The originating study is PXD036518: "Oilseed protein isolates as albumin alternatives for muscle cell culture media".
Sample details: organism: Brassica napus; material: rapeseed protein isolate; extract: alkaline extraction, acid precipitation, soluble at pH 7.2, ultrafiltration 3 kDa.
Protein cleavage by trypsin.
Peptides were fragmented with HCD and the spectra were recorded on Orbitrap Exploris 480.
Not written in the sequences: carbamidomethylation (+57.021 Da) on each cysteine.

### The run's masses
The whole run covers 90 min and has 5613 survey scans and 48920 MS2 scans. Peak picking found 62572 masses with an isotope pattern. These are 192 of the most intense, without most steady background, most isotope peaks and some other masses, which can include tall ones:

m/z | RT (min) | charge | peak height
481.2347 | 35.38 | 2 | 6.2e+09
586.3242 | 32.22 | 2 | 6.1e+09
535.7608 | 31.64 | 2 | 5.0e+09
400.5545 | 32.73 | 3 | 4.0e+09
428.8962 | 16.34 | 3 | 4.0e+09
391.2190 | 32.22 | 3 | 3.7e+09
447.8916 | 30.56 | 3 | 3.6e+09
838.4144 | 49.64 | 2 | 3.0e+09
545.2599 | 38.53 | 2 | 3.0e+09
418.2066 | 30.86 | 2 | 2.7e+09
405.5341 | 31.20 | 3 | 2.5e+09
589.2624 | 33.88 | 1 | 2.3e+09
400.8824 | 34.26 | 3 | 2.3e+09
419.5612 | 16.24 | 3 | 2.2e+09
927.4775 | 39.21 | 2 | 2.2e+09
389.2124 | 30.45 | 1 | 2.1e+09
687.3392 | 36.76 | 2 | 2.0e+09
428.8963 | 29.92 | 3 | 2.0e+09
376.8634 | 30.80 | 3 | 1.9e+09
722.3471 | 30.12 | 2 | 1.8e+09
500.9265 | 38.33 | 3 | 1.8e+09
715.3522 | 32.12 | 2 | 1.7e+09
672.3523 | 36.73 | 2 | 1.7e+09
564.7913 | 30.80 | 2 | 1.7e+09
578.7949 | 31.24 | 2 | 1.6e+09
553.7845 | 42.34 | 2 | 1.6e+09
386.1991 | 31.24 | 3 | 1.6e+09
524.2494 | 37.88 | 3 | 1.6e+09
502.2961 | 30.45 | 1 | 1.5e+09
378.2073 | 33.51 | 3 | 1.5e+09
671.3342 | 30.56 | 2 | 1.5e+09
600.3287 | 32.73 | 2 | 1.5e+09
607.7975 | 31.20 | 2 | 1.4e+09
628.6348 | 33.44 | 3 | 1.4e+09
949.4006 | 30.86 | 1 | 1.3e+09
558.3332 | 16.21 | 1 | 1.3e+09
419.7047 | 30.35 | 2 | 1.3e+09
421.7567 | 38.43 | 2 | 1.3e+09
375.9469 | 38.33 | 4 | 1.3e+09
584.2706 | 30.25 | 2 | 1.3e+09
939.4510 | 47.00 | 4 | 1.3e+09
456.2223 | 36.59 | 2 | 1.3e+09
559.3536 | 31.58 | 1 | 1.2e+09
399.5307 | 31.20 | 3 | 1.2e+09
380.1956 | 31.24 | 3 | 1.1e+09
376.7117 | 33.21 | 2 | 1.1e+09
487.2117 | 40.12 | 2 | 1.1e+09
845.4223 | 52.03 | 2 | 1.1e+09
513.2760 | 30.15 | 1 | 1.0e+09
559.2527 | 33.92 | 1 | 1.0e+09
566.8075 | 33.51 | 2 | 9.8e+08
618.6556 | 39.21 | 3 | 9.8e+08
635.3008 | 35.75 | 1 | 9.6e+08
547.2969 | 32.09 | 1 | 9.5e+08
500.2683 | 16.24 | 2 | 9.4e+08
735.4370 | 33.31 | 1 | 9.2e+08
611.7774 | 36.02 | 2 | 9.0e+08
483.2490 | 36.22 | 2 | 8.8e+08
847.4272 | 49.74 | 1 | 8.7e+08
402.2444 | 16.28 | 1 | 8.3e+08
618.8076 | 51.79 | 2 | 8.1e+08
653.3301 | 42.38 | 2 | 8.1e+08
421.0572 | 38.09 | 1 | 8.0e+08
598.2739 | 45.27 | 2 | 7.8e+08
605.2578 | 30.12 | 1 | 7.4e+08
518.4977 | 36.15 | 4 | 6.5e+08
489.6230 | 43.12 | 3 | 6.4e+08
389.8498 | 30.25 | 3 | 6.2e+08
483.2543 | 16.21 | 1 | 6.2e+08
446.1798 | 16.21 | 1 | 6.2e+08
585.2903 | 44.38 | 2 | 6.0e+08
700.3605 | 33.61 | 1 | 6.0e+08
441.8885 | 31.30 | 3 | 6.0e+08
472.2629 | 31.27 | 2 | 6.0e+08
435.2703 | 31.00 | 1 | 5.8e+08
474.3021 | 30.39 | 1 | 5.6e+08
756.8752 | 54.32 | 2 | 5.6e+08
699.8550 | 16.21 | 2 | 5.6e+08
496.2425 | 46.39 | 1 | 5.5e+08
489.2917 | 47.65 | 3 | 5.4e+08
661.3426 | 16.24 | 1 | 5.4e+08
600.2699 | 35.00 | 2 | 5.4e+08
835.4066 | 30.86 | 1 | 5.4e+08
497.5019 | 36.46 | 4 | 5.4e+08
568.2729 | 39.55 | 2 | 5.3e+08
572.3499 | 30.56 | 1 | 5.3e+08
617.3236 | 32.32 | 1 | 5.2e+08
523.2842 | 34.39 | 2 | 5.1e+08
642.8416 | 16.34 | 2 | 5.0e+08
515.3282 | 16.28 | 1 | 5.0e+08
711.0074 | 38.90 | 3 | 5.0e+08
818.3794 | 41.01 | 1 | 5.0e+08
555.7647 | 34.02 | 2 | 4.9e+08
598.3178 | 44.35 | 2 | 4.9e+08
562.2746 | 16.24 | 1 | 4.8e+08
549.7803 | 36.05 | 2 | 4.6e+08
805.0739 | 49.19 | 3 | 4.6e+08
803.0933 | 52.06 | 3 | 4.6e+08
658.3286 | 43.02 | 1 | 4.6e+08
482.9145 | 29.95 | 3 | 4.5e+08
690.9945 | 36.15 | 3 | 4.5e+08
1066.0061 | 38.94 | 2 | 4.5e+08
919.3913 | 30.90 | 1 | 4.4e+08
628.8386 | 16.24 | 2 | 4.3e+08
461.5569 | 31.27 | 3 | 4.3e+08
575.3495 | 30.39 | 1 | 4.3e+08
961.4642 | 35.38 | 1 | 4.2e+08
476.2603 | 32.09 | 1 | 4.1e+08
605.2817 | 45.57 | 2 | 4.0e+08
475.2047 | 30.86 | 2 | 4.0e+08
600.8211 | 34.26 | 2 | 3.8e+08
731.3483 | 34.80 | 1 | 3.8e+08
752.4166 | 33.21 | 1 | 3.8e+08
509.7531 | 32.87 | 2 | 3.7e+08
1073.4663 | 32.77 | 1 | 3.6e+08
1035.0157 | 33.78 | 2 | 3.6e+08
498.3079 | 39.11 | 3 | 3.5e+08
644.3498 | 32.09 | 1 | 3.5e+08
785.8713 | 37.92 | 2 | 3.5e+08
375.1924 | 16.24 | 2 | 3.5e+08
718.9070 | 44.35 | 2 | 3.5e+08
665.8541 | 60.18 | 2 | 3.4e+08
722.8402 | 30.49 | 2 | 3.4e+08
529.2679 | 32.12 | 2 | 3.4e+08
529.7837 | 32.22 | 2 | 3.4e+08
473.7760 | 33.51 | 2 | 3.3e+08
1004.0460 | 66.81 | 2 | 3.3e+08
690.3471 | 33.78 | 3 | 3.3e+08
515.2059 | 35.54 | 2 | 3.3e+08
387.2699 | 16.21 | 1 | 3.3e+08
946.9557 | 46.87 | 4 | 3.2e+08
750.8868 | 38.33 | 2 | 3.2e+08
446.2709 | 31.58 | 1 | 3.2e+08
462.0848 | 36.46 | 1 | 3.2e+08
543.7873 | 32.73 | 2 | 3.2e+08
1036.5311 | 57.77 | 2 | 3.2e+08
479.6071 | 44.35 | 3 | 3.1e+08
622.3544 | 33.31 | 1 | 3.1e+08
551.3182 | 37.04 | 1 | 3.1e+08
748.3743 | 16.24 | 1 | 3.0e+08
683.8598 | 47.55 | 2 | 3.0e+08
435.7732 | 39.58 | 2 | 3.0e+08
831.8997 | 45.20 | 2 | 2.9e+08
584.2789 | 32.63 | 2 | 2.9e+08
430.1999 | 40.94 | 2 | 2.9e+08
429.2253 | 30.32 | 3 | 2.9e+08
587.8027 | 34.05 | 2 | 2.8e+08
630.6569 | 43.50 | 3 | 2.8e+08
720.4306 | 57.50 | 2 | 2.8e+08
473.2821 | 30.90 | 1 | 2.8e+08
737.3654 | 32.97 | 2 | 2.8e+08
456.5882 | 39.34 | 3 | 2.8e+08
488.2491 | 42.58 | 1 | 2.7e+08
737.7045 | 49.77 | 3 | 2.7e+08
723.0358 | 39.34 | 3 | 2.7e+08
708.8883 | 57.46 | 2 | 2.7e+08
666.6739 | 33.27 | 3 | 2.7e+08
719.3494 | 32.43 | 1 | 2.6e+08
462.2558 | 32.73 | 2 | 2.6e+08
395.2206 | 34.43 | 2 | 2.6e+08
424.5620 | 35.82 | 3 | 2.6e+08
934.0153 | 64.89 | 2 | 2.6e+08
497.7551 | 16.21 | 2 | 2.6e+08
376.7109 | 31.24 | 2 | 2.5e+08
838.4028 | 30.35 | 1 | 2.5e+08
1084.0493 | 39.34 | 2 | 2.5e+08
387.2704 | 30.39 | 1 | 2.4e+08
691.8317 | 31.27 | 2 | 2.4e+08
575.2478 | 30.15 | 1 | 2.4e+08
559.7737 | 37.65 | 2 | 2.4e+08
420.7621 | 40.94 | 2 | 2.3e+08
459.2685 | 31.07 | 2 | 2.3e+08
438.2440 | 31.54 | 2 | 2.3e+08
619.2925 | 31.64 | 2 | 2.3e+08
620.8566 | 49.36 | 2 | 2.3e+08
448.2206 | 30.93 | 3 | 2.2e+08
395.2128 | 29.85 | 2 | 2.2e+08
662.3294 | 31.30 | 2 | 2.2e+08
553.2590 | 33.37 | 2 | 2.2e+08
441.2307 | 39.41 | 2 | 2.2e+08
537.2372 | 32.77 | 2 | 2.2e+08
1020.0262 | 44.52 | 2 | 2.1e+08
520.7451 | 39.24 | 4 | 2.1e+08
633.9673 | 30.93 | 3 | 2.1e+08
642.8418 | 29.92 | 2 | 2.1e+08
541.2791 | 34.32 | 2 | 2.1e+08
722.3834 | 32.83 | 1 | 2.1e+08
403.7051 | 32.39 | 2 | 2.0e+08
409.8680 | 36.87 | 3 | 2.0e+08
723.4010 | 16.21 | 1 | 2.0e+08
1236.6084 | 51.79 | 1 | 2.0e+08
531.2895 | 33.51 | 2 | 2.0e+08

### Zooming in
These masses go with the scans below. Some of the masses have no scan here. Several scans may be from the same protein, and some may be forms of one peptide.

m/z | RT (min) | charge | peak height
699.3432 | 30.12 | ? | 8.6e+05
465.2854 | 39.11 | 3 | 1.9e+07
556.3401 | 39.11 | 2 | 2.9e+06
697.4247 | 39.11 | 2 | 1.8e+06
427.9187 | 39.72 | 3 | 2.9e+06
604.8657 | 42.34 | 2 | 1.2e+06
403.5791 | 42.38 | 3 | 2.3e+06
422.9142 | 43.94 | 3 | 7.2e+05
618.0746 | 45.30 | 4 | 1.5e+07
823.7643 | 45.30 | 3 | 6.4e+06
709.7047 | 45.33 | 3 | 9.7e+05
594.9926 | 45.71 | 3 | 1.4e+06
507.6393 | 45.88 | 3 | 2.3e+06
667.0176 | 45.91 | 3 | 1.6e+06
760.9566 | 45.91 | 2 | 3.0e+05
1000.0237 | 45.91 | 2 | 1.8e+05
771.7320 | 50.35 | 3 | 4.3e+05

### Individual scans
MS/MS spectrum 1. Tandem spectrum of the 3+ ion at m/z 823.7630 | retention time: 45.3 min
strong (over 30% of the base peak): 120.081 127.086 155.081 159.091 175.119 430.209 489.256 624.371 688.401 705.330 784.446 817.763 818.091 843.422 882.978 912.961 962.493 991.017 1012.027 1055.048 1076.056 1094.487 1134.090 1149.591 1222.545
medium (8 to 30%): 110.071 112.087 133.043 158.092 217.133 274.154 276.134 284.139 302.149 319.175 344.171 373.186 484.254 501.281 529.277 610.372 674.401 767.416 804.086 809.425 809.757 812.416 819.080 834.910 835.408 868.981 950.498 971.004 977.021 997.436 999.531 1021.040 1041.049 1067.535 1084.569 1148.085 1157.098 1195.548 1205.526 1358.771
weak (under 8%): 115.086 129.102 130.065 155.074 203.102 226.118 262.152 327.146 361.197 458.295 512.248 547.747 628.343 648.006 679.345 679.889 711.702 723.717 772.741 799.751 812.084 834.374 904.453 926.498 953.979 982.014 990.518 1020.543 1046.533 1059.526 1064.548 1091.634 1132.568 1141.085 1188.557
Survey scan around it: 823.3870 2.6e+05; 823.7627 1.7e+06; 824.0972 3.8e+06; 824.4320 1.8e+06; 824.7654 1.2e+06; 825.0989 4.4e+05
Fragment matches: 112.087 [imm. R-NH3], 120.081 [imm. F], 127.086 [a2], 155.081 [b2], 158.092 [y1-NH3], 159.091 [imm. W], 175.119 [y1], 226.118 [internal QP], 274.154 [a3], 276.134 [internal FQ], 284.139 [b3-H2O], 302.149 [b3], 344.171 [y2-NH3], 361.197 [y2], 373.186 [internal PFQ], 430.209 [b4], 489.256 [y3], 501.281 [a5], 512.248 [b5-NH3], 529.277 [b5], 547.747 [y8²⁺], 624.371 [b11²⁺], 628.343 [b6], 679.889 [b12-NH3²⁺], 688.401 [b12²⁺], 705.330 [y5], 767.416 [b7-NH3], 784.446 [b7], 817.763 [prec-H2O³⁺], 818.091 [prec-NH3³⁺], 834.374 [y6], 834.910 [y13-NH3²⁺], 835.408 [y13-NH3²⁺ iso1], 843.422 [y13²⁺], 882.978 [b15²⁺], 912.961 [y14-NH3²⁺], 926.498 [b16²⁺], 962.493 [y15-NH3²⁺], 971.004 [y15²⁺], 982.014 [b17-H2O²⁺], 991.017 [b17²⁺], 997.436 [y7], 1012.027 [y16-NH3²⁺], 1020.543 [y16²⁺], 1021.040 [y16²⁺ iso1], 1046.533 [b18-NH3²⁺], 1055.048 [b18²⁺], 1076.056 [y17-NH3²⁺], 1084.569 [y17²⁺], 1091.634 [b10], 1094.487 [y8], 1148.085 [b19²⁺], 1149.591 [y18-NH3²⁺], 1205.526 [y9-NH3], 1222.545 [y9], 1358.771 [b12-NH3]
ID: GPFQVVRPPLRQPYESEQWR (secure)

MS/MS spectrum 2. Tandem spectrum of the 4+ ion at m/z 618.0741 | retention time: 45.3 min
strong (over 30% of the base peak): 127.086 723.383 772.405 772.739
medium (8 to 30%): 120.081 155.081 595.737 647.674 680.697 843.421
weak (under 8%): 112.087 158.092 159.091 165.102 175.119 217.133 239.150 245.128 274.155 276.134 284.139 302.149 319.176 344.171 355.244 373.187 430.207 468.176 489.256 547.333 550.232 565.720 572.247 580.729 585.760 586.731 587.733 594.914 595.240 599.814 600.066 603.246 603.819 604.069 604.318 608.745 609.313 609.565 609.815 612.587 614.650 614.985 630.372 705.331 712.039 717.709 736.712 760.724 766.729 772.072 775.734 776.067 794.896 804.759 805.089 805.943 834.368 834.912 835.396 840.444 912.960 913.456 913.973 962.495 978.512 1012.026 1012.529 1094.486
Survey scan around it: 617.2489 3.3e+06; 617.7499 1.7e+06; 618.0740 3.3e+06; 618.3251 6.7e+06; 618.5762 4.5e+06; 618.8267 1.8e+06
Same neutral mass as scan 1, in a different charge state and at about the same time. Shared peaks include that scan's b3, b4, y1, y3, y5, y6, y8 and y13²⁺.
Fragment matches: 112.087 [imm. R-NH3], 120.081 [imm. F], 127.086 [a2], 155.081 [b2], 158.092 [y1-NH3], 159.091 [imm. W], 175.119 [y1], 245.128 [y3²⁺], 274.155 [a3], 276.134 [internal FQ], 284.139 [b3-H2O], 302.149 [b3], 344.171 [y2-NH3], 355.244 [internal VVR], 373.187 [internal PFQ], 430.207 [b4], 489.256 [y3], 603.819 [y19⁴⁺], 604.069 [y19⁴⁺ iso1], 604.318 [y19⁴⁺ iso2], 614.650 [y14³⁺], 614.985 [y14³⁺ iso1], 647.674 [y15³⁺], 680.697 [y16³⁺], 705.331 [y5], 723.383 [y17³⁺], 772.405 [y18³⁺], 772.739 [y18³⁺ iso1], 794.896 [y12²⁺], 804.759 [y19³⁺], 805.089 [y19³⁺ iso1], 834.368 [y6], 834.912 [y13-NH3²⁺], 843.421 [y13²⁺], 912.960 [y14-NH3²⁺], 913.456 [y14-NH3²⁺ iso1], 962.495 [y15-NH3²⁺], 1012.026 [y16-NH3²⁺], 1012.529 [y16-NH3²⁺ iso1], 1094.486 [y8]
ID: GPFQVVRPPLRQPYESEQWR (secure)

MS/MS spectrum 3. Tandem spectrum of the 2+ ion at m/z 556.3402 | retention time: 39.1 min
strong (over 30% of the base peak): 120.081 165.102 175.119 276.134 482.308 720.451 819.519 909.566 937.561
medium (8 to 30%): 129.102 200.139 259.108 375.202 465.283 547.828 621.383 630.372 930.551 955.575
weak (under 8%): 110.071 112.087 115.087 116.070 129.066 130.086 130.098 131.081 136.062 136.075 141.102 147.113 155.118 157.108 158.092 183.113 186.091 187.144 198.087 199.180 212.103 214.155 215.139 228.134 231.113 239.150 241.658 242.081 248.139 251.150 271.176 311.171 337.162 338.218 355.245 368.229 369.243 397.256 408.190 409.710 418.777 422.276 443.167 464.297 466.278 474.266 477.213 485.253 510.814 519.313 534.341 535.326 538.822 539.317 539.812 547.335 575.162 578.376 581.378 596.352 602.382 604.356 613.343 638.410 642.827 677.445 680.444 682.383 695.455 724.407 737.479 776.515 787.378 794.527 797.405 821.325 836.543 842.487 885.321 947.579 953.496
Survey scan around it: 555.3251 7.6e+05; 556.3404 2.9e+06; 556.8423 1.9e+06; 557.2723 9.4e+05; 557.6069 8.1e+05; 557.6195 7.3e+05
Fragment matches: 112.087 [imm. R-NH3], 120.081 [imm. F], 157.108 [y1-H2O], 158.092 [y1-NH3], 175.119 [y1], 200.139 [internal QV-CO], 228.134 [internal QV], 241.658 [y4²⁺], 248.139 [a2], 259.108 [b2-NH3], 271.176 [y2-NH3], 276.134 [b2], 355.245 [internal VVR], 368.229 [y3-NH3], 369.243 [y6²⁺], 375.202 [b3], 418.777 [y7²⁺], 464.297 [y4-H2O], 465.283 [y4-NH3], 474.266 [b4], 482.308 [y4], 547.335 [prec-H2O²⁺], 547.828 [prec-NH3²⁺], 613.343 [b5-NH3], 621.383 [y5-NH3], 630.372 [b5], 638.410 [y5], 720.451 [y6-NH3], 737.479 [y6], 819.519 [y7-NH3], 836.543 [y7], 909.566 [a8], 937.561 [b8], 947.579 [y8-NH3]
ID: FQVVRPPLR (secure)

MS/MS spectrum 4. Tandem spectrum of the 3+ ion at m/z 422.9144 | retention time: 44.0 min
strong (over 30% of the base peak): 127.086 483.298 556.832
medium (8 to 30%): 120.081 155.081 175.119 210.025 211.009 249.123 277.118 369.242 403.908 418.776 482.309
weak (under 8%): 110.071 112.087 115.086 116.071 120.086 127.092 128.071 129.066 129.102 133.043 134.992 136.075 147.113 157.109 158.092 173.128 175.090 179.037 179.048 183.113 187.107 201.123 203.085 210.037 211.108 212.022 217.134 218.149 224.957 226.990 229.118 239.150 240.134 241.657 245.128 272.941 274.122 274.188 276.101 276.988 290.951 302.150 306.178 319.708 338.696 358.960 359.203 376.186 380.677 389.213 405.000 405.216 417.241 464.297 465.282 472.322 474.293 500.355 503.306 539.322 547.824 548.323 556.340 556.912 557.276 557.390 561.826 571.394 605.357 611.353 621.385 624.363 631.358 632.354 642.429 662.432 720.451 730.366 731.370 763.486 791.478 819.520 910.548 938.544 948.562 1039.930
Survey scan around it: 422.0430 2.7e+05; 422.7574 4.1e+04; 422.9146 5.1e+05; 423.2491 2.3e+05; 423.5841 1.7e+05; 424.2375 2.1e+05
Against scan 3, this peptide measures about 155.06 Da heavier. Shared peaks include scan 3's y1, y4, y4²⁺, y6²⁺ and y7²⁺.
Fragment matches: 112.087 [imm. R-NH3], 120.081 [imm. F], 127.086 [a2], 155.081 [b2], 157.109 [y1-H2O], 158.092 [y1-NH3], 175.119 [y1], 201.123 [internal Q(deam)V-CO], 217.134 [internal PF-CO], 229.118 [internal Q(deam)V], 241.657 [y4²⁺], 245.128 [internal PF], 249.123 [internal FQ(deam)-CO], 277.118 [internal FQ(deam)], 302.150 [b3], 319.708 [y5²⁺], 369.242 [y6²⁺], 376.186 [internal FQ(deam)V], 403.908 [y10³⁺], 417.241 [prec-NH3³⁺], 418.776 [y7²⁺], 464.297 [y4-H2O], 465.282 [y4-NH3], 482.309 [y4], 483.298 [y8²⁺], 548.323 [y9-NH3²⁺], 556.832 [y9²⁺], 605.357 [y10²⁺], 621.385 [y5-NH3], 720.451 [y6-NH3], 819.520 [y7-NH3], 948.562 [y8-NH3]
ID: GPFQ(deam)VVRPPLR (secure)

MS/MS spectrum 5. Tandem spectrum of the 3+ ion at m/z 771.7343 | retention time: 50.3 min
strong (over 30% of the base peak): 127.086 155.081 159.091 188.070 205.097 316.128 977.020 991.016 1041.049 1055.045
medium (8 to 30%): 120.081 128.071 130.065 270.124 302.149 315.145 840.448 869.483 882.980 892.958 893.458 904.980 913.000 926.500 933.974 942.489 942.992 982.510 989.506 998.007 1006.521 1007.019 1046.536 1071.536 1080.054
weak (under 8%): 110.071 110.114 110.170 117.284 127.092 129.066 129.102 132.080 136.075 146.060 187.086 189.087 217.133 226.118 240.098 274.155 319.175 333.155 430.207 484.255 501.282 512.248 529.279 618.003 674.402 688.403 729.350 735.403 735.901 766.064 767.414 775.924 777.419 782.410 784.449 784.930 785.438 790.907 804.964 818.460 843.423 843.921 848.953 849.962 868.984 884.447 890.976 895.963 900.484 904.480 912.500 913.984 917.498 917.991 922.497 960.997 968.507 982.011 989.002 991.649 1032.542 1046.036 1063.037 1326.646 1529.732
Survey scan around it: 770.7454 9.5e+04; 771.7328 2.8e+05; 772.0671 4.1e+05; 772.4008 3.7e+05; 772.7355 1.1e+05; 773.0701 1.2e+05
Compared with scan 1, the neutral mass is about 156.09 Da lighter. The peaks in common include scan 1's b4, b5, b7, b12²⁺, b15²⁺, b16²⁺, b17²⁺ and b18²⁺. Moved by the same mass, divided by the ion's charge: scan 1's y15²⁺ to 892.958 (y14²⁺ here), y16²⁺ to 942.489 (y15²⁺ here), y17²⁺ to 1006.521 (y16²⁺ here).
Fragment matches: 120.081 [imm. F], 127.086 [a2], 136.075 [imm. Y], 155.081 [b2], 159.091 [imm. W], 187.086 [y1-H2O], 205.097 [y1], 226.118 [internal QP], 274.155 [a3], 302.149 [b3], 315.145 [y2-H2O], 316.128 [y2-NH3], 333.155 [y2], 430.207 [b4], 501.282 [a5], 512.248 [b5-NH3], 529.279 [b5], 688.403 [b12²⁺], 767.414 [b7-NH3], 784.449 [b7], 818.460 [b14²⁺], 843.423 [y13²⁺], 843.921 [y13²⁺ iso1], 882.980 [b15²⁺], 884.447 [y14-NH3²⁺], 892.958 [y14²⁺], 893.458 [y14²⁺ iso1], 917.498 [b16-H2O²⁺], 917.991 [b16-NH3²⁺], 926.500 [b16²⁺], 933.974 [y15-NH3²⁺], 942.489 [y15²⁺], 942.992 [y15²⁺ iso1], 982.011 [b17-H2O²⁺], 982.510 [b17-NH3²⁺], 991.016 [b17²⁺], 998.007 [y16-NH3²⁺], 1006.521 [y16²⁺], 1007.019 [y16²⁺ iso1], 1046.036 [b18-H2O²⁺], 1046.536 [b18-NH3²⁺], 1055.045 [b18²⁺], 1071.536 [y17-NH3²⁺], 1080.054 [y17²⁺], 1529.732 [y12]
ID: GPFQVVRPPLRQPYESEQW (secure)

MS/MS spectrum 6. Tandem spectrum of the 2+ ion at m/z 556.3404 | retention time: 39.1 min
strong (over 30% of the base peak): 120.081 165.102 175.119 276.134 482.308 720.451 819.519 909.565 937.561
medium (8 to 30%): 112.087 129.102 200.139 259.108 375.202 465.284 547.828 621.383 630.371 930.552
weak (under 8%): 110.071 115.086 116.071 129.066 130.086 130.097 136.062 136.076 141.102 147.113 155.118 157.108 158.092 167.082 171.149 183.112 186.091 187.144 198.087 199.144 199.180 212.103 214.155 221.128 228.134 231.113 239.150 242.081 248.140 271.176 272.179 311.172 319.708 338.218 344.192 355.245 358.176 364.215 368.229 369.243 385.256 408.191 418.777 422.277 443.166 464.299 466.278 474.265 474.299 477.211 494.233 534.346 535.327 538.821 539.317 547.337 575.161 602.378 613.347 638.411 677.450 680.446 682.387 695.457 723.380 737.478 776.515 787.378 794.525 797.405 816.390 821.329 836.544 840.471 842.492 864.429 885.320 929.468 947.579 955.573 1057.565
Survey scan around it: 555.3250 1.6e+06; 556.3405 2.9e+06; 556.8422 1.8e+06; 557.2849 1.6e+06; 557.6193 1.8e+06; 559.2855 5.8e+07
The same precursor as scan 3 and at about the same time. Shared peaks include scan 3's b8, y1, y4, y5, y6, y6²⁺, y7 and y7²⁺.
Fragment matches: 112.087 [imm. R-NH3], 120.081 [imm. F], 157.108 [y1-H2O], 158.092 [y1-NH3], 171.149 [internal VV-CO], 175.119 [y1], 199.144 [internal VV], 200.139 [internal QV-CO], 228.134 [internal QV], 248.140 [a2], 259.108 [b2-NH3], 271.176 [y2-NH3], 276.134 [b2], 319.708 [y5²⁺], 355.245 [internal VVR], 358.176 [b3-NH3], 364.215 [b6²⁺], 368.229 [y3-NH3], 369.243 [y6²⁺], 375.202 [b3], 385.256 [y3], 418.777 [y7²⁺], 464.299 [y4-H2O], 465.284 [y4-NH3], 482.308 [y4], 547.337 [prec-H2O²⁺], 547.828 [prec-NH3²⁺], 602.378 [a5], 613.347 [b5-NH3], 621.383 [y5-NH3], 630.371 [b5], 638.411 [y5], 720.451 [y6-NH3], 737.478 [y6], 819.519 [y7-NH3], 836.544 [y7], 909.565 [a8], 937.561 [b8], 947.579 [y8-NH3]
ID: FQVVRPPLR (secure)

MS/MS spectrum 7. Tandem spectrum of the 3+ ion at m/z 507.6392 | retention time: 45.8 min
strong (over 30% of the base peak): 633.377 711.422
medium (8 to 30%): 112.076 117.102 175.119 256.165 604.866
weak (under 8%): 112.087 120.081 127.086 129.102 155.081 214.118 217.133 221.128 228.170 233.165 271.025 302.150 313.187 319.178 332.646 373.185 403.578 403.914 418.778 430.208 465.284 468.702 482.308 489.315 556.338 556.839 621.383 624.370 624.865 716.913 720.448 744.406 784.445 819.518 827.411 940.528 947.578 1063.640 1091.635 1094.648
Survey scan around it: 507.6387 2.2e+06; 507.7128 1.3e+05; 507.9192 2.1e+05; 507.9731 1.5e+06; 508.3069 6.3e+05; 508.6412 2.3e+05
Against scan 6, this peptide measures about 409.23 Da heavier. Shared peaks include scan 6's y1, y4 and y7²⁺.
Fragment matches: 112.087 [imm. R-NH3], 120.081 [imm. F], 127.086 [internal GP-CO], 155.081 [internal GP], 175.119 [y1], 214.118 [internal K(fo)G], 228.170 [a2], 256.165 [b2], 302.150 [internal GPF], 313.187 [b3], 373.185 [internal PFQ], 403.578 [y10³⁺], 403.914 [y10³⁺ iso1], 418.778 [y7²⁺], 430.208 [internal GPFQ], 465.284 [y4-NH3], 482.308 [y4], 556.338 [y9²⁺], 556.839 [y9²⁺ iso1], 604.866 [y10²⁺], 621.383 [y5-NH3], 624.865 [y11-NH3²⁺], 633.377 [y11²⁺], 711.422 [y12²⁺], 720.448 [y6-NH3], 819.518 [y7-NH3], 947.578 [y8-NH3], 1094.648 [y9-NH3]
ID: VK(fo)GPFQVVRPPLR (probable)

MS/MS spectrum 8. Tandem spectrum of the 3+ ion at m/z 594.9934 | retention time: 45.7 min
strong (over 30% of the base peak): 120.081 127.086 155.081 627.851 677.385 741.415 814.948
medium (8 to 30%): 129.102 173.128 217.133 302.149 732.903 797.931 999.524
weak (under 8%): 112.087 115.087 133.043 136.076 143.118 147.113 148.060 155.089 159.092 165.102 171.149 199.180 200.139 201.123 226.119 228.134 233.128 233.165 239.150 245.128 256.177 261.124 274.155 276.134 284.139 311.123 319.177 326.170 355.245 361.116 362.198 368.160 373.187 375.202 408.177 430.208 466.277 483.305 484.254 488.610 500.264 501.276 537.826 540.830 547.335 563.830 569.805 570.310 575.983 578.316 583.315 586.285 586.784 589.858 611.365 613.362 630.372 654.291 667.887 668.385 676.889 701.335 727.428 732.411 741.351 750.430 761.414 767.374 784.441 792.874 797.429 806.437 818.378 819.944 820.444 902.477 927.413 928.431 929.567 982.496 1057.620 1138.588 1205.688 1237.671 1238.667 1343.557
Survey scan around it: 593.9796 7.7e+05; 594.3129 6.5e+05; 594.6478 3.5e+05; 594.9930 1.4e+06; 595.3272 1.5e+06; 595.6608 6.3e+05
Relative to scan 5, this peptide measures about 530.22 Da lighter. Recurring here: that scan's b2, b3, b4 and b7. Moved by the same mass, divided by the ion's charge: scan 5's y12 to 999.524 (y8 here), y13²⁺ to 578.316 (y9²⁺ here), y14²⁺ to 627.851 (y10²⁺ here), y15²⁺ to 677.385 (y11²⁺ here), y16²⁺ to 741.415 (y12²⁺ here).
Fragment matches: 112.087 [imm. R-NH3], 120.081 [imm. F], 127.086 [a2], 136.076 [imm. Y], 148.060 [y1], 155.081 [b2], 200.139 [internal QV-CO], 217.133 [internal PF-CO], 226.119 [internal QP], 228.134 [internal QV], 233.128 [internal PY-CO], 245.128 [internal PF], 256.177 [internal VR], 261.124 [internal PY], 274.155 [a3], 276.134 [internal FQ], 284.139 [b3-H2O], 302.149 [b3], 311.123 [y2], 355.245 [internal VVR], 373.187 [internal PFQ], 375.202 [internal FQV], 408.177 [y3], 430.208 [b4], 483.305 [internal QVVR], 500.264 [y8²⁺], 569.805 [y9-NH3²⁺], 570.310 [y9-NH3²⁺ iso1], 575.983 [y14³⁺], 578.316 [y9²⁺], 627.851 [y10²⁺], 668.385 [y11-H2O²⁺], 677.385 [y11²⁺], 727.428 [internal PFQVVR], 732.411 [y12-H2O²⁺], 732.903 [y12-NH3²⁺], 741.415 [y12²⁺], 784.441 [b7], 806.437 [y13-NH3²⁺], 814.948 [y13²⁺], 902.477 [y7], 982.496 [y8-NH3], 999.524 [y8], 1237.671 [y10-NH3], 1238.667 [y10-NH3 iso1]
ID: GPFQVVRPPLRQPYE (secure)

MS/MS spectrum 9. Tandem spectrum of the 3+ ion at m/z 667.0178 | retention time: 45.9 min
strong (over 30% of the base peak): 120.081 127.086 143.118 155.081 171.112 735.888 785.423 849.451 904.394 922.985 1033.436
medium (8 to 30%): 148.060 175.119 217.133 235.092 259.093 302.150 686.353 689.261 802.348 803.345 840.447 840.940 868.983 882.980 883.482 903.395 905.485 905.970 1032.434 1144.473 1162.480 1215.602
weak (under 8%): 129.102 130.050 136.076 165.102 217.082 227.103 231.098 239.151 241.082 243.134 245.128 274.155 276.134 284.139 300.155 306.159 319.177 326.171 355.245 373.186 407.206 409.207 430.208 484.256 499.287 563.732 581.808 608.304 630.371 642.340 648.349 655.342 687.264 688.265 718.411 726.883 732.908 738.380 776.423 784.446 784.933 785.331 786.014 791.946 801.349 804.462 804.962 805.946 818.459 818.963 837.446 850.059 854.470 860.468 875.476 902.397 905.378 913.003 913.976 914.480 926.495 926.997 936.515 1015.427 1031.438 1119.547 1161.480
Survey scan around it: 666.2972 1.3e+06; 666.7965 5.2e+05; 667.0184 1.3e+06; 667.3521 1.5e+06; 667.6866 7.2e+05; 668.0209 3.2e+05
Against scan 8, the neutral mass is about 216.07 Da heavier. The peaks in common include scan 8's b2, b3, b4, b7 and y1. Moved by the same mass, divided by the ion's charge: scan 8's y8 to 1215.602 (y10 here), y8²⁺ to 608.304 (y10²⁺ here), y9²⁺ to 686.353 (y11²⁺ here), y10²⁺ to 735.888 (y12²⁺ here), y11²⁺ to 785.423 (y13²⁺ here).
Fragment matches: 120.081 [imm. F], 127.086 [a2], 130.050 [y1-H2O], 136.076 [imm. Y], 148.060 [y1], 155.081 [b2], 217.082 [y2-H2O], 217.133 [internal PF-CO], 235.092 [y2], 245.128 [internal PF], 274.155 [a3], 276.134 [internal FQ], 284.139 [b3-H2O], 302.150 [b3], 355.245 [internal VVR], 373.186 [internal PFQ], 430.208 [b4], 608.304 [y10²⁺], 686.353 [y11²⁺], 726.883 [y12-H2O²⁺], 735.888 [y12²⁺], 776.423 [y13-H2O²⁺], 784.446 [b7], 785.423 [y13²⁺], 818.459 [b14²⁺], 818.963 [b14²⁺ iso1], 840.447 [y14-H2O²⁺], 840.940 [y14-NH3²⁺], 849.451 [y14²⁺], 882.980 [b15²⁺], 883.482 [b15²⁺ iso1], 913.976 [y15-H2O²⁺], 914.480 [y15-NH3²⁺], 922.985 [y15²⁺], 926.495 [b16²⁺], 926.997 [b16²⁺ iso1], 1215.602 [y10]
ID: GPFQVVRPPLRQPYESE (secure)

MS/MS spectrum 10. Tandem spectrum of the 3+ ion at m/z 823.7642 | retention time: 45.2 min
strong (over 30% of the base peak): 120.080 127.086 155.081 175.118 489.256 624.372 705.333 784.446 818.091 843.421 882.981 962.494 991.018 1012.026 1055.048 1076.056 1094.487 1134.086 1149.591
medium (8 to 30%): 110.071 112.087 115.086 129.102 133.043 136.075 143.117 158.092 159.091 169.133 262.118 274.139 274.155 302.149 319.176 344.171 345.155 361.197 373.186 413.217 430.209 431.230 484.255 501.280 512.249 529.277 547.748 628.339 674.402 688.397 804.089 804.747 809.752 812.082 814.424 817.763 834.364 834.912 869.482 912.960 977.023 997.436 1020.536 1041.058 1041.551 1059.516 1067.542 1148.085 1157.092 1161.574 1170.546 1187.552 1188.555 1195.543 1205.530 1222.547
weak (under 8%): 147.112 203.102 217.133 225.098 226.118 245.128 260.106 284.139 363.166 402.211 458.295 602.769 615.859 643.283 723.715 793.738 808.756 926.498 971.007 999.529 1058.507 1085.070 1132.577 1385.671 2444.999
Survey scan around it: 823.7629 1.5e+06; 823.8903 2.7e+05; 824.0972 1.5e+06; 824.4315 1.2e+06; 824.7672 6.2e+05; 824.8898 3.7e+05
The same neutral mass as scan 2, at another charge and at about the same time. Recurring here: that scan's b2, b3, b4, y1, y3, y5, y8 and y13²⁺.
Fragment matches: 112.087 [imm. R-NH3], 120.080 [imm. F], 127.086 [a2], 136.075 [imm. Y], 155.081 [b2], 158.092 [y1-NH3], 159.091 [imm. W], 175.118 [y1], 217.133 [internal PF-CO], 226.118 [internal QP], 245.128 [internal PF], 274.155 [a3], 284.139 [b3-H2O], 302.149 [b3], 344.171 [y2-NH3], 361.197 [y2], 373.186 [internal PFQ], 402.211 [a4], 430.209 [b4], 489.256 [y3], 501.280 [a5], 512.249 [b5-NH3], 529.277 [b5], 547.748 [y8²⁺], 602.769 [y9-H2O²⁺], 615.859 [b11-NH3²⁺], 624.372 [b11²⁺], 628.339 [b6], 688.397 [b12²⁺], 705.333 [y5], 784.446 [b7], 817.763 [prec-H2O³⁺], 818.091 [prec-NH3³⁺], 834.912 [y13-NH3²⁺], 843.421 [y13²⁺], 882.981 [b15²⁺], 912.960 [y14-NH3²⁺], 926.498 [b16²⁺], 962.494 [y15-NH3²⁺], 971.007 [y15²⁺], 991.018 [b17²⁺], 997.436 [y7], 1012.026 [y16-NH3²⁺], 1020.536 [y16²⁺], 1055.048 [b18²⁺], 1076.056 [y17-NH3²⁺], 1094.487 [y8], 1148.085 [b19²⁺], 1149.591 [y18-NH3²⁺], 1205.530 [y9-NH3], 1222.547 [y9]
ID: GPFQVVRPPLRQPYESEQWR (secure)

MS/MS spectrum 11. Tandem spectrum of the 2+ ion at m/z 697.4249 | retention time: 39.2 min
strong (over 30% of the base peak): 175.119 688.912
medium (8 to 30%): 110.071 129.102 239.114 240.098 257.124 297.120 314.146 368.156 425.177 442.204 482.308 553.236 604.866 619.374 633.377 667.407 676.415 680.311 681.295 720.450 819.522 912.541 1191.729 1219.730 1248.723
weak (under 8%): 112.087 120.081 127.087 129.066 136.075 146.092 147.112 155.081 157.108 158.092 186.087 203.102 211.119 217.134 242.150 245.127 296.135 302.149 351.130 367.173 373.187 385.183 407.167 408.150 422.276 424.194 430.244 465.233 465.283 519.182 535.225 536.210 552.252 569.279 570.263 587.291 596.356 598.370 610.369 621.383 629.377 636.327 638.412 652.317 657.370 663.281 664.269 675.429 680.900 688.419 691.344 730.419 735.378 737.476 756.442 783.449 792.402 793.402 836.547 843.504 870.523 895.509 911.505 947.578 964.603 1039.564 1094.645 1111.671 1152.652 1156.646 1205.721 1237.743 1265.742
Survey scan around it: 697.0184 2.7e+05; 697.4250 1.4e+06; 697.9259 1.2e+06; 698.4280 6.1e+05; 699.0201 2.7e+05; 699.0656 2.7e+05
Relative to scan 6, this peptide measures about 282.17 Da heavier. The two peak together, so the shorter may have broken off the longer in the ion source. Shared peaks include that scan's y1, y4, y5, y6 and y7. Moved by the same mass: that scan's b3 to 657.370 (b6 here), b5 to 912.541 (b8 here), b8 to 1219.730 (b11 here).
Fragment matches: 112.087 [imm. R-NH3], 120.081 [imm. F], 127.087 [internal GP-CO], 155.081 [internal GP], 157.108 [y1-H2O], 158.092 [y1-NH3], 175.119 [y1], 217.134 [internal PF-CO], 245.127 [internal PF], 302.149 [internal GPF], 373.187 [internal PFQ], 430.244 [b4], 465.283 [y4-NH3], 482.308 [y4], 596.356 [y10-NH3²⁺], 604.866 [y10²⁺], 610.369 [b11²⁺], 621.383 [y5-NH3], 629.377 [a6], 633.377 [y11²⁺], 638.412 [y5], 657.370 [b6], 688.419 [prec-H2O²⁺], 688.912 [prec-NH3²⁺], 720.450 [y6-NH3], 737.476 [y6], 756.442 [b7], 819.522 [y7-NH3], 836.547 [y7], 895.509 [b8-NH3], 912.541 [b8], 947.578 [y8-NH3], 964.603 [y8], 1094.645 [y9-NH3], 1111.671 [y9], 1191.729 [a11], 1219.730 [b11], 1248.723 [y11-NH3], 1265.742 [y11]
ID: KGPFQVVRPPLR (secure)

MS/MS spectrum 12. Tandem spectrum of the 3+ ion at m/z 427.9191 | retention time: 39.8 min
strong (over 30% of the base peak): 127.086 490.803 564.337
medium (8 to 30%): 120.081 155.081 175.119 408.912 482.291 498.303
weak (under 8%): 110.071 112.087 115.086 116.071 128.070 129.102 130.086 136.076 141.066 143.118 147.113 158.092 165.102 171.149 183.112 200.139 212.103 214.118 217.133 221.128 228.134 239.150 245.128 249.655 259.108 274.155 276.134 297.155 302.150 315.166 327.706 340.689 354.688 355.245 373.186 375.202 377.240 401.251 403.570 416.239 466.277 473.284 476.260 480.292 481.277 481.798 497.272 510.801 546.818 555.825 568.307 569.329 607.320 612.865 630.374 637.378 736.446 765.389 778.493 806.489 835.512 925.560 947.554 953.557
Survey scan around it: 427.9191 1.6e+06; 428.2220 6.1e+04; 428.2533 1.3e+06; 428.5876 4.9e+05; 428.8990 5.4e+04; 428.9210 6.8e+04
Relative to scan 4, the neutral mass is about 15.01 Da heavier. Shared peaks include scan 4's b2, b3 and y1. Moved by the same mass, divided by the ion's charge: scan 4's y8²⁺ to 490.803, y9²⁺ to 564.337, y10²⁺ to 612.865, y10³⁺ to 408.912.
Fragment matches: 112.087 [imm. R-NH3], 120.081 [imm. F], 127.086 [a2], 155.081 [b2], 158.092 [y1-NH3], 175.119 [y1], 200.139 [internal QV-CO], 217.133 [internal PF-CO], 228.134 [internal QV], 245.128 [internal PF], 249.655 [y4²⁺], 274.155 [a3], 276.134 [internal FQ], 302.150 [b3], 327.706 [y5²⁺], 355.245 [internal VVR], 373.186 [internal PFQ], 375.202 [internal FQV], 377.240 [y6²⁺], 401.251 [y3], 408.912 [y10³⁺], 466.277 [internal VRPP(ox)], 480.292 [y4-H2O], 481.277 [y4-NH3], 482.291 [y8-NH3²⁺], 490.803 [y8²⁺], 498.303 [y4], 555.825 [y9-NH3²⁺], 564.337 [y9²⁺], 612.865 [y10²⁺], 637.378 [y5-NH3], 736.446 [y6-NH3], 835.512 [y7-NH3]
ID: GPFQVVRPP(ox)LR (favoured)

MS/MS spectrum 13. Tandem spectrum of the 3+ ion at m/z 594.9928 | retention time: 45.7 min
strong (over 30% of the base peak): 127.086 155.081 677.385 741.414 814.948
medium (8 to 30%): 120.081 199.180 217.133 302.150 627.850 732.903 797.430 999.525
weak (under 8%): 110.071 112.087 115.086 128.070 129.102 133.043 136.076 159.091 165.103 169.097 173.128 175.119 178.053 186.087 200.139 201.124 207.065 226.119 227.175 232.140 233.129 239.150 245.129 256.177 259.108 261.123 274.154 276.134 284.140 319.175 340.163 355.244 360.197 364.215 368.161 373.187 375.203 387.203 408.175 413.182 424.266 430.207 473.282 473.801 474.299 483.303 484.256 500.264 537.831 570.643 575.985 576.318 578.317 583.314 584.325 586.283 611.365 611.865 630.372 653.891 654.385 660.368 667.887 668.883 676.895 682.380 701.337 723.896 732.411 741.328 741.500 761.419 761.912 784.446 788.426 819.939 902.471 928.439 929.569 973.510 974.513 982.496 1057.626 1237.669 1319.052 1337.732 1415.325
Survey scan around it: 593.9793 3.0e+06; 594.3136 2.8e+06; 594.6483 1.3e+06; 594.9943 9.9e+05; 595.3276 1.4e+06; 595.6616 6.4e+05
The same precursor as scan 8 and at about the same time. The peaks in common include that scan's y8, y8²⁺, y9²⁺, y10²⁺, y11²⁺, y12²⁺, y13²⁺ and y14³⁺.
Fragment matches: 112.087 [imm. R-NH3], 120.081 [imm. F], 127.086 [a2], 136.076 [imm. Y], 155.081 [b2], 217.133 [internal PF-CO], 226.119 [internal QP], 233.129 [internal PY-CO], 245.129 [internal PF], 256.177 [internal VR], 261.123 [internal PY], 274.154 [a3], 276.134 [internal FQ], 284.140 [b3-H2O], 302.150 [b3], 355.244 [internal VVR], 373.187 [internal PFQ], 375.203 [internal FQV], 408.175 [y3], 413.182 [b4-NH3], 430.207 [b4], 483.303 [internal QVVR], 500.264 [y8²⁺], 575.985 [y14³⁺], 576.318 [y14³⁺ iso1], 578.317 [y9²⁺], 627.850 [y10²⁺], 677.385 [y11²⁺], 732.411 [y12-H2O²⁺], 732.903 [y12-NH3²⁺], 741.414 [y12²⁺], 784.446 [b7], 814.948 [y13²⁺], 902.471 [y7], 982.496 [y8-NH3], 999.525 [y8], 1237.669 [y10-NH3]
ID: GPFQVVRPPLRQPYE (secure)

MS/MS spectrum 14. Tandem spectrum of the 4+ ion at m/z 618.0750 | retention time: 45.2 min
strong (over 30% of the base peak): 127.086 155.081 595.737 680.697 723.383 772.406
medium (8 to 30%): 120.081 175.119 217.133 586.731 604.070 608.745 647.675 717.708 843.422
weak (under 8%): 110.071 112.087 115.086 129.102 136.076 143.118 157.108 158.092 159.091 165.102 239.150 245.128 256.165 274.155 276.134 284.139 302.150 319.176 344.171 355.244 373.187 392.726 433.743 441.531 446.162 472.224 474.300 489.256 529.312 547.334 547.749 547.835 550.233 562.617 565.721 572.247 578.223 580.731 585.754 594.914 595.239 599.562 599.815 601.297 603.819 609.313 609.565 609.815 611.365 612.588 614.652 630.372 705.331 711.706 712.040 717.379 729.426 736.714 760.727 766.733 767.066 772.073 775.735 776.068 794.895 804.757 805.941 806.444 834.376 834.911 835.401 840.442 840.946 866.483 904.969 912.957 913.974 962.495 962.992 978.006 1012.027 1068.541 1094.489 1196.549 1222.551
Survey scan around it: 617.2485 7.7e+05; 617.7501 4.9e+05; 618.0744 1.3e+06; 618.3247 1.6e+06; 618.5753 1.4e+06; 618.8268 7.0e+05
The same neutral mass as scan 10, at another charge and at about the same time. Recurring here: that scan's b3, y1, y3, y5, y8, y8²⁺, y9 and y13²⁺.
Fragment matches: 112.087 [imm. R-NH3], 120.081 [imm. F], 127.086 [a2], 136.076 [imm. Y], 155.081 [b2], 157.108 [y1-H2O], 158.092 [y1-NH3], 159.091 [imm. W], 175.119 [y1], 217.133 [internal PF-CO], 245.128 [internal PF], 274.155 [a3], 276.134 [internal FQ], 284.139 [b3-H2O], 302.150 [b3], 344.171 [y2-NH3], 355.244 [internal VVR], 373.187 [internal PFQ], 392.726 [b7²⁺], 489.256 [y3], 547.749 [y8²⁺], 562.617 [y13³⁺], 603.819 [y19⁴⁺], 604.070 [y19⁴⁺ iso1], 614.652 [y14³⁺], 647.675 [y15³⁺], 680.697 [y16³⁺], 705.331 [y5], 723.383 [y17³⁺], 772.406 [y18³⁺], 794.895 [y12²⁺], 804.757 [y19³⁺], 834.376 [y6], 834.911 [y13-NH3²⁺], 843.422 [y13²⁺], 912.957 [y14-NH3²⁺], 962.495 [y15-NH3²⁺], 962.992 [y15-NH3²⁺ iso1], 1012.027 [y16-NH3²⁺], 1094.489 [y8], 1222.551 [y9]
ID: GPFQVVRPPLRQPYESEQWR (secure)

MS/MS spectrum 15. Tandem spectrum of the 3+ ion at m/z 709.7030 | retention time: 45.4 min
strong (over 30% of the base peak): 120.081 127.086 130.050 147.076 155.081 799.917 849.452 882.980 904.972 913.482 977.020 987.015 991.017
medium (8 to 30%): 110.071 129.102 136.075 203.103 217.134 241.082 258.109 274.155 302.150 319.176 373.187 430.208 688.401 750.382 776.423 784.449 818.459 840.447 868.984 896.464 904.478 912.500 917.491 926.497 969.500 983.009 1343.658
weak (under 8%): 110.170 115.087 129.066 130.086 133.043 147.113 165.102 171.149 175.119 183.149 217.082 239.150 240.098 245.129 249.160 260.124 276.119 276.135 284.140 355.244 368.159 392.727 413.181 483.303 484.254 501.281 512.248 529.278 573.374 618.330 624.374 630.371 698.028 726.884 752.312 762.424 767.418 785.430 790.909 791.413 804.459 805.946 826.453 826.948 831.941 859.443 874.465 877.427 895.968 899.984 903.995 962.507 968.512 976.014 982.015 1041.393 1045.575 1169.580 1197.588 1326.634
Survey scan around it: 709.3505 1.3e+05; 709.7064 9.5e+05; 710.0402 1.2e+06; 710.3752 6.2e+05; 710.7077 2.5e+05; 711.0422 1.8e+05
Compared with scan 9, this peptide measures about 128.06 Da heavier. The peaks in common include that scan's b2, b3, b4, b7, b14²⁺, b15²⁺ and b16²⁺. Moved by the same mass, divided by the ion's charge: that scan's y1 to 276.119 (y2 here), y10 to 1343.658 (y11 here), y11²⁺ to 750.382 (y12²⁺ here), y12²⁺ to 799.917 (y13²⁺ here), y13²⁺ to 849.452 (y14²⁺ here).
Fragment matches: 120.081 [imm. F], 127.086 [a2], 129.066 [y1-H2O], 130.050 [y1-NH3], 136.075 [imm. Y], 147.076 [y1], 155.081 [b2], 217.082 [internal ES], 217.134 [internal PF-CO], 245.129 [internal PF], 258.109 [y2-H2O], 274.155 [a3], 276.119 [y2], 276.135 [internal FQ], 284.140 [b3-H2O], 302.150 [b3], 355.244 [internal VVR], 373.187 [internal PFQ], 392.727 [b7²⁺], 413.181 [b4-NH3], 430.208 [b4], 483.303 [internal QVVR], 501.281 [a5], 512.248 [b5-NH3], 529.278 [b5], 624.374 [b11²⁺], 688.401 [b12²⁺], 750.382 [y12²⁺], 752.312 [y6], 767.418 [b7-NH3], 784.449 [b7], 790.909 [y13-H2O²⁺], 791.413 [y13-H2O²⁺ iso1], 799.917 [y13²⁺], 818.459 [b14²⁺], 840.447 [y14-H2O²⁺], 849.452 [y14²⁺], 874.465 [b15-NH3²⁺], 882.980 [b15²⁺], 904.478 [y15-H2O²⁺], 904.972 [y15-NH3²⁺], 913.482 [y15²⁺], 917.491 [b16-H2O²⁺], 926.497 [b16²⁺], 982.015 [b17-H2O²⁺], 987.015 [y16²⁺], 991.017 [b17²⁺], 1326.634 [y11-NH3], 1343.658 [y11]
ID: GPFQVVRPPLRQPYESEQ (secure)

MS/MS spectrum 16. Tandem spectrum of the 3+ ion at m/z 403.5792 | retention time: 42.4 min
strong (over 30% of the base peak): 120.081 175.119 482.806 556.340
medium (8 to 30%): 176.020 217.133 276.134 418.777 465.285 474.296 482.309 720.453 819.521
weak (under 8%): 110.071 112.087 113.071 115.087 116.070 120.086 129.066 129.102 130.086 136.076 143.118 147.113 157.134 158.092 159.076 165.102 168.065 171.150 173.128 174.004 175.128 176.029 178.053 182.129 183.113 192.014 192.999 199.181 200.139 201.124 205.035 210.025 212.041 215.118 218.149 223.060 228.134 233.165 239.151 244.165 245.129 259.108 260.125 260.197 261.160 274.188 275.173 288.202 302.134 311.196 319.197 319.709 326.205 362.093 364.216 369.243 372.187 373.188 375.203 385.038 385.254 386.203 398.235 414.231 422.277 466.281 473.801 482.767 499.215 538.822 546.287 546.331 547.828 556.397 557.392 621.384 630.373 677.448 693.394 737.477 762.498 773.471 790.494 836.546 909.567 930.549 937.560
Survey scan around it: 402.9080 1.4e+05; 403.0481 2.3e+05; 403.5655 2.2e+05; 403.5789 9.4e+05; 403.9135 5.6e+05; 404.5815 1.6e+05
Compared with scan 6, this peptide measures about 97.05 Da heavier. Shared peaks include that scan's y1, y3, y4, y5²⁺, y6, y6²⁺, y7 and y7²⁺. Moved by the same mass: that scan's b2 to 373.188 (b3 here).
Fragment matches: 112.087 [imm. R-NH3], 120.081 [imm. F], 158.092 [y1-NH3], 175.119 [y1], 200.139 [internal QV-CO], 217.133 [a2], 228.134 [internal QV], 245.129 [b2], 276.134 [internal FQ], 288.202 [y2], 311.196 [y5-NH3²⁺], 319.709 [y5²⁺], 364.216 [b6²⁺], 369.243 [y6²⁺], 373.188 [b3], 375.203 [internal FQV], 385.254 [y3], 418.777 [y7²⁺], 465.285 [y4-NH3], 474.296 [y8-NH3²⁺], 482.309 [y4], 482.806 [y8²⁺], 547.828 [y9-NH3²⁺], 556.340 [y9²⁺], 621.384 [y5-NH3], 720.453 [y6-NH3], 737.477 [y6], 819.521 [y7-NH3], 836.546 [y7]
ID: PFQVVRPPLR (secure)

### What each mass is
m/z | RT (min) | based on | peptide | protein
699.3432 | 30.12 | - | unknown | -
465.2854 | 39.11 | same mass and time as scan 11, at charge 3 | KGPFQVVRPPLR | CRU1
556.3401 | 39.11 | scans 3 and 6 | FQVVRPPLR | CRU1
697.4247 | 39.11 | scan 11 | KGPFQVVRPPLR | CRU1
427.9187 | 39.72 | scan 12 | GPFQVVRPP(ox)LR (uncertain) | CRU1, if the peptide is right
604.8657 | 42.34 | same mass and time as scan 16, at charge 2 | PFQVVRPPLR | CRU1
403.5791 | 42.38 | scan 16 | PFQVVRPPLR | CRU1
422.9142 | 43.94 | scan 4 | GPFQ(deam)VVRPPLR | CRU1
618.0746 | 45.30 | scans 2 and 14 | GPFQVVRPPLRQPYESEQWR | CRU1
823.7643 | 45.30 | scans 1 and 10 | GPFQVVRPPLRQPYESEQWR | CRU1
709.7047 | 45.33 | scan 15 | GPFQVVRPPLRQPYESEQ | CRU1
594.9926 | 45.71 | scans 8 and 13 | GPFQVVRPPLRQPYE | CRU1
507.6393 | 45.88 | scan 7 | VK(fo)GPFQVVRPPLR | CRU1
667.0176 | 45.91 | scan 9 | GPFQVVRPPLRQPYESE | CRU1
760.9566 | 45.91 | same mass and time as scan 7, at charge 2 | VK(fo)GPFQVVRPPLR | CRU1
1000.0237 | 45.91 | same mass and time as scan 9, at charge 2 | GPFQVVRPPLRQPYESE | CRU1
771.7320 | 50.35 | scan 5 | GPFQVVRPPLRQPYESEQW | CRU1

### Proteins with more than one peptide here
- Scans 1, 2, 3, 4, 5, 6, 7, 8, 9, 10, 11, 13, 14, 15 and 16: 10 peptides of Cruciferin CRU1 (CRU1, P33525). These scans cover residues 286-307 of its 509 residues. Scan 12 may belong here too.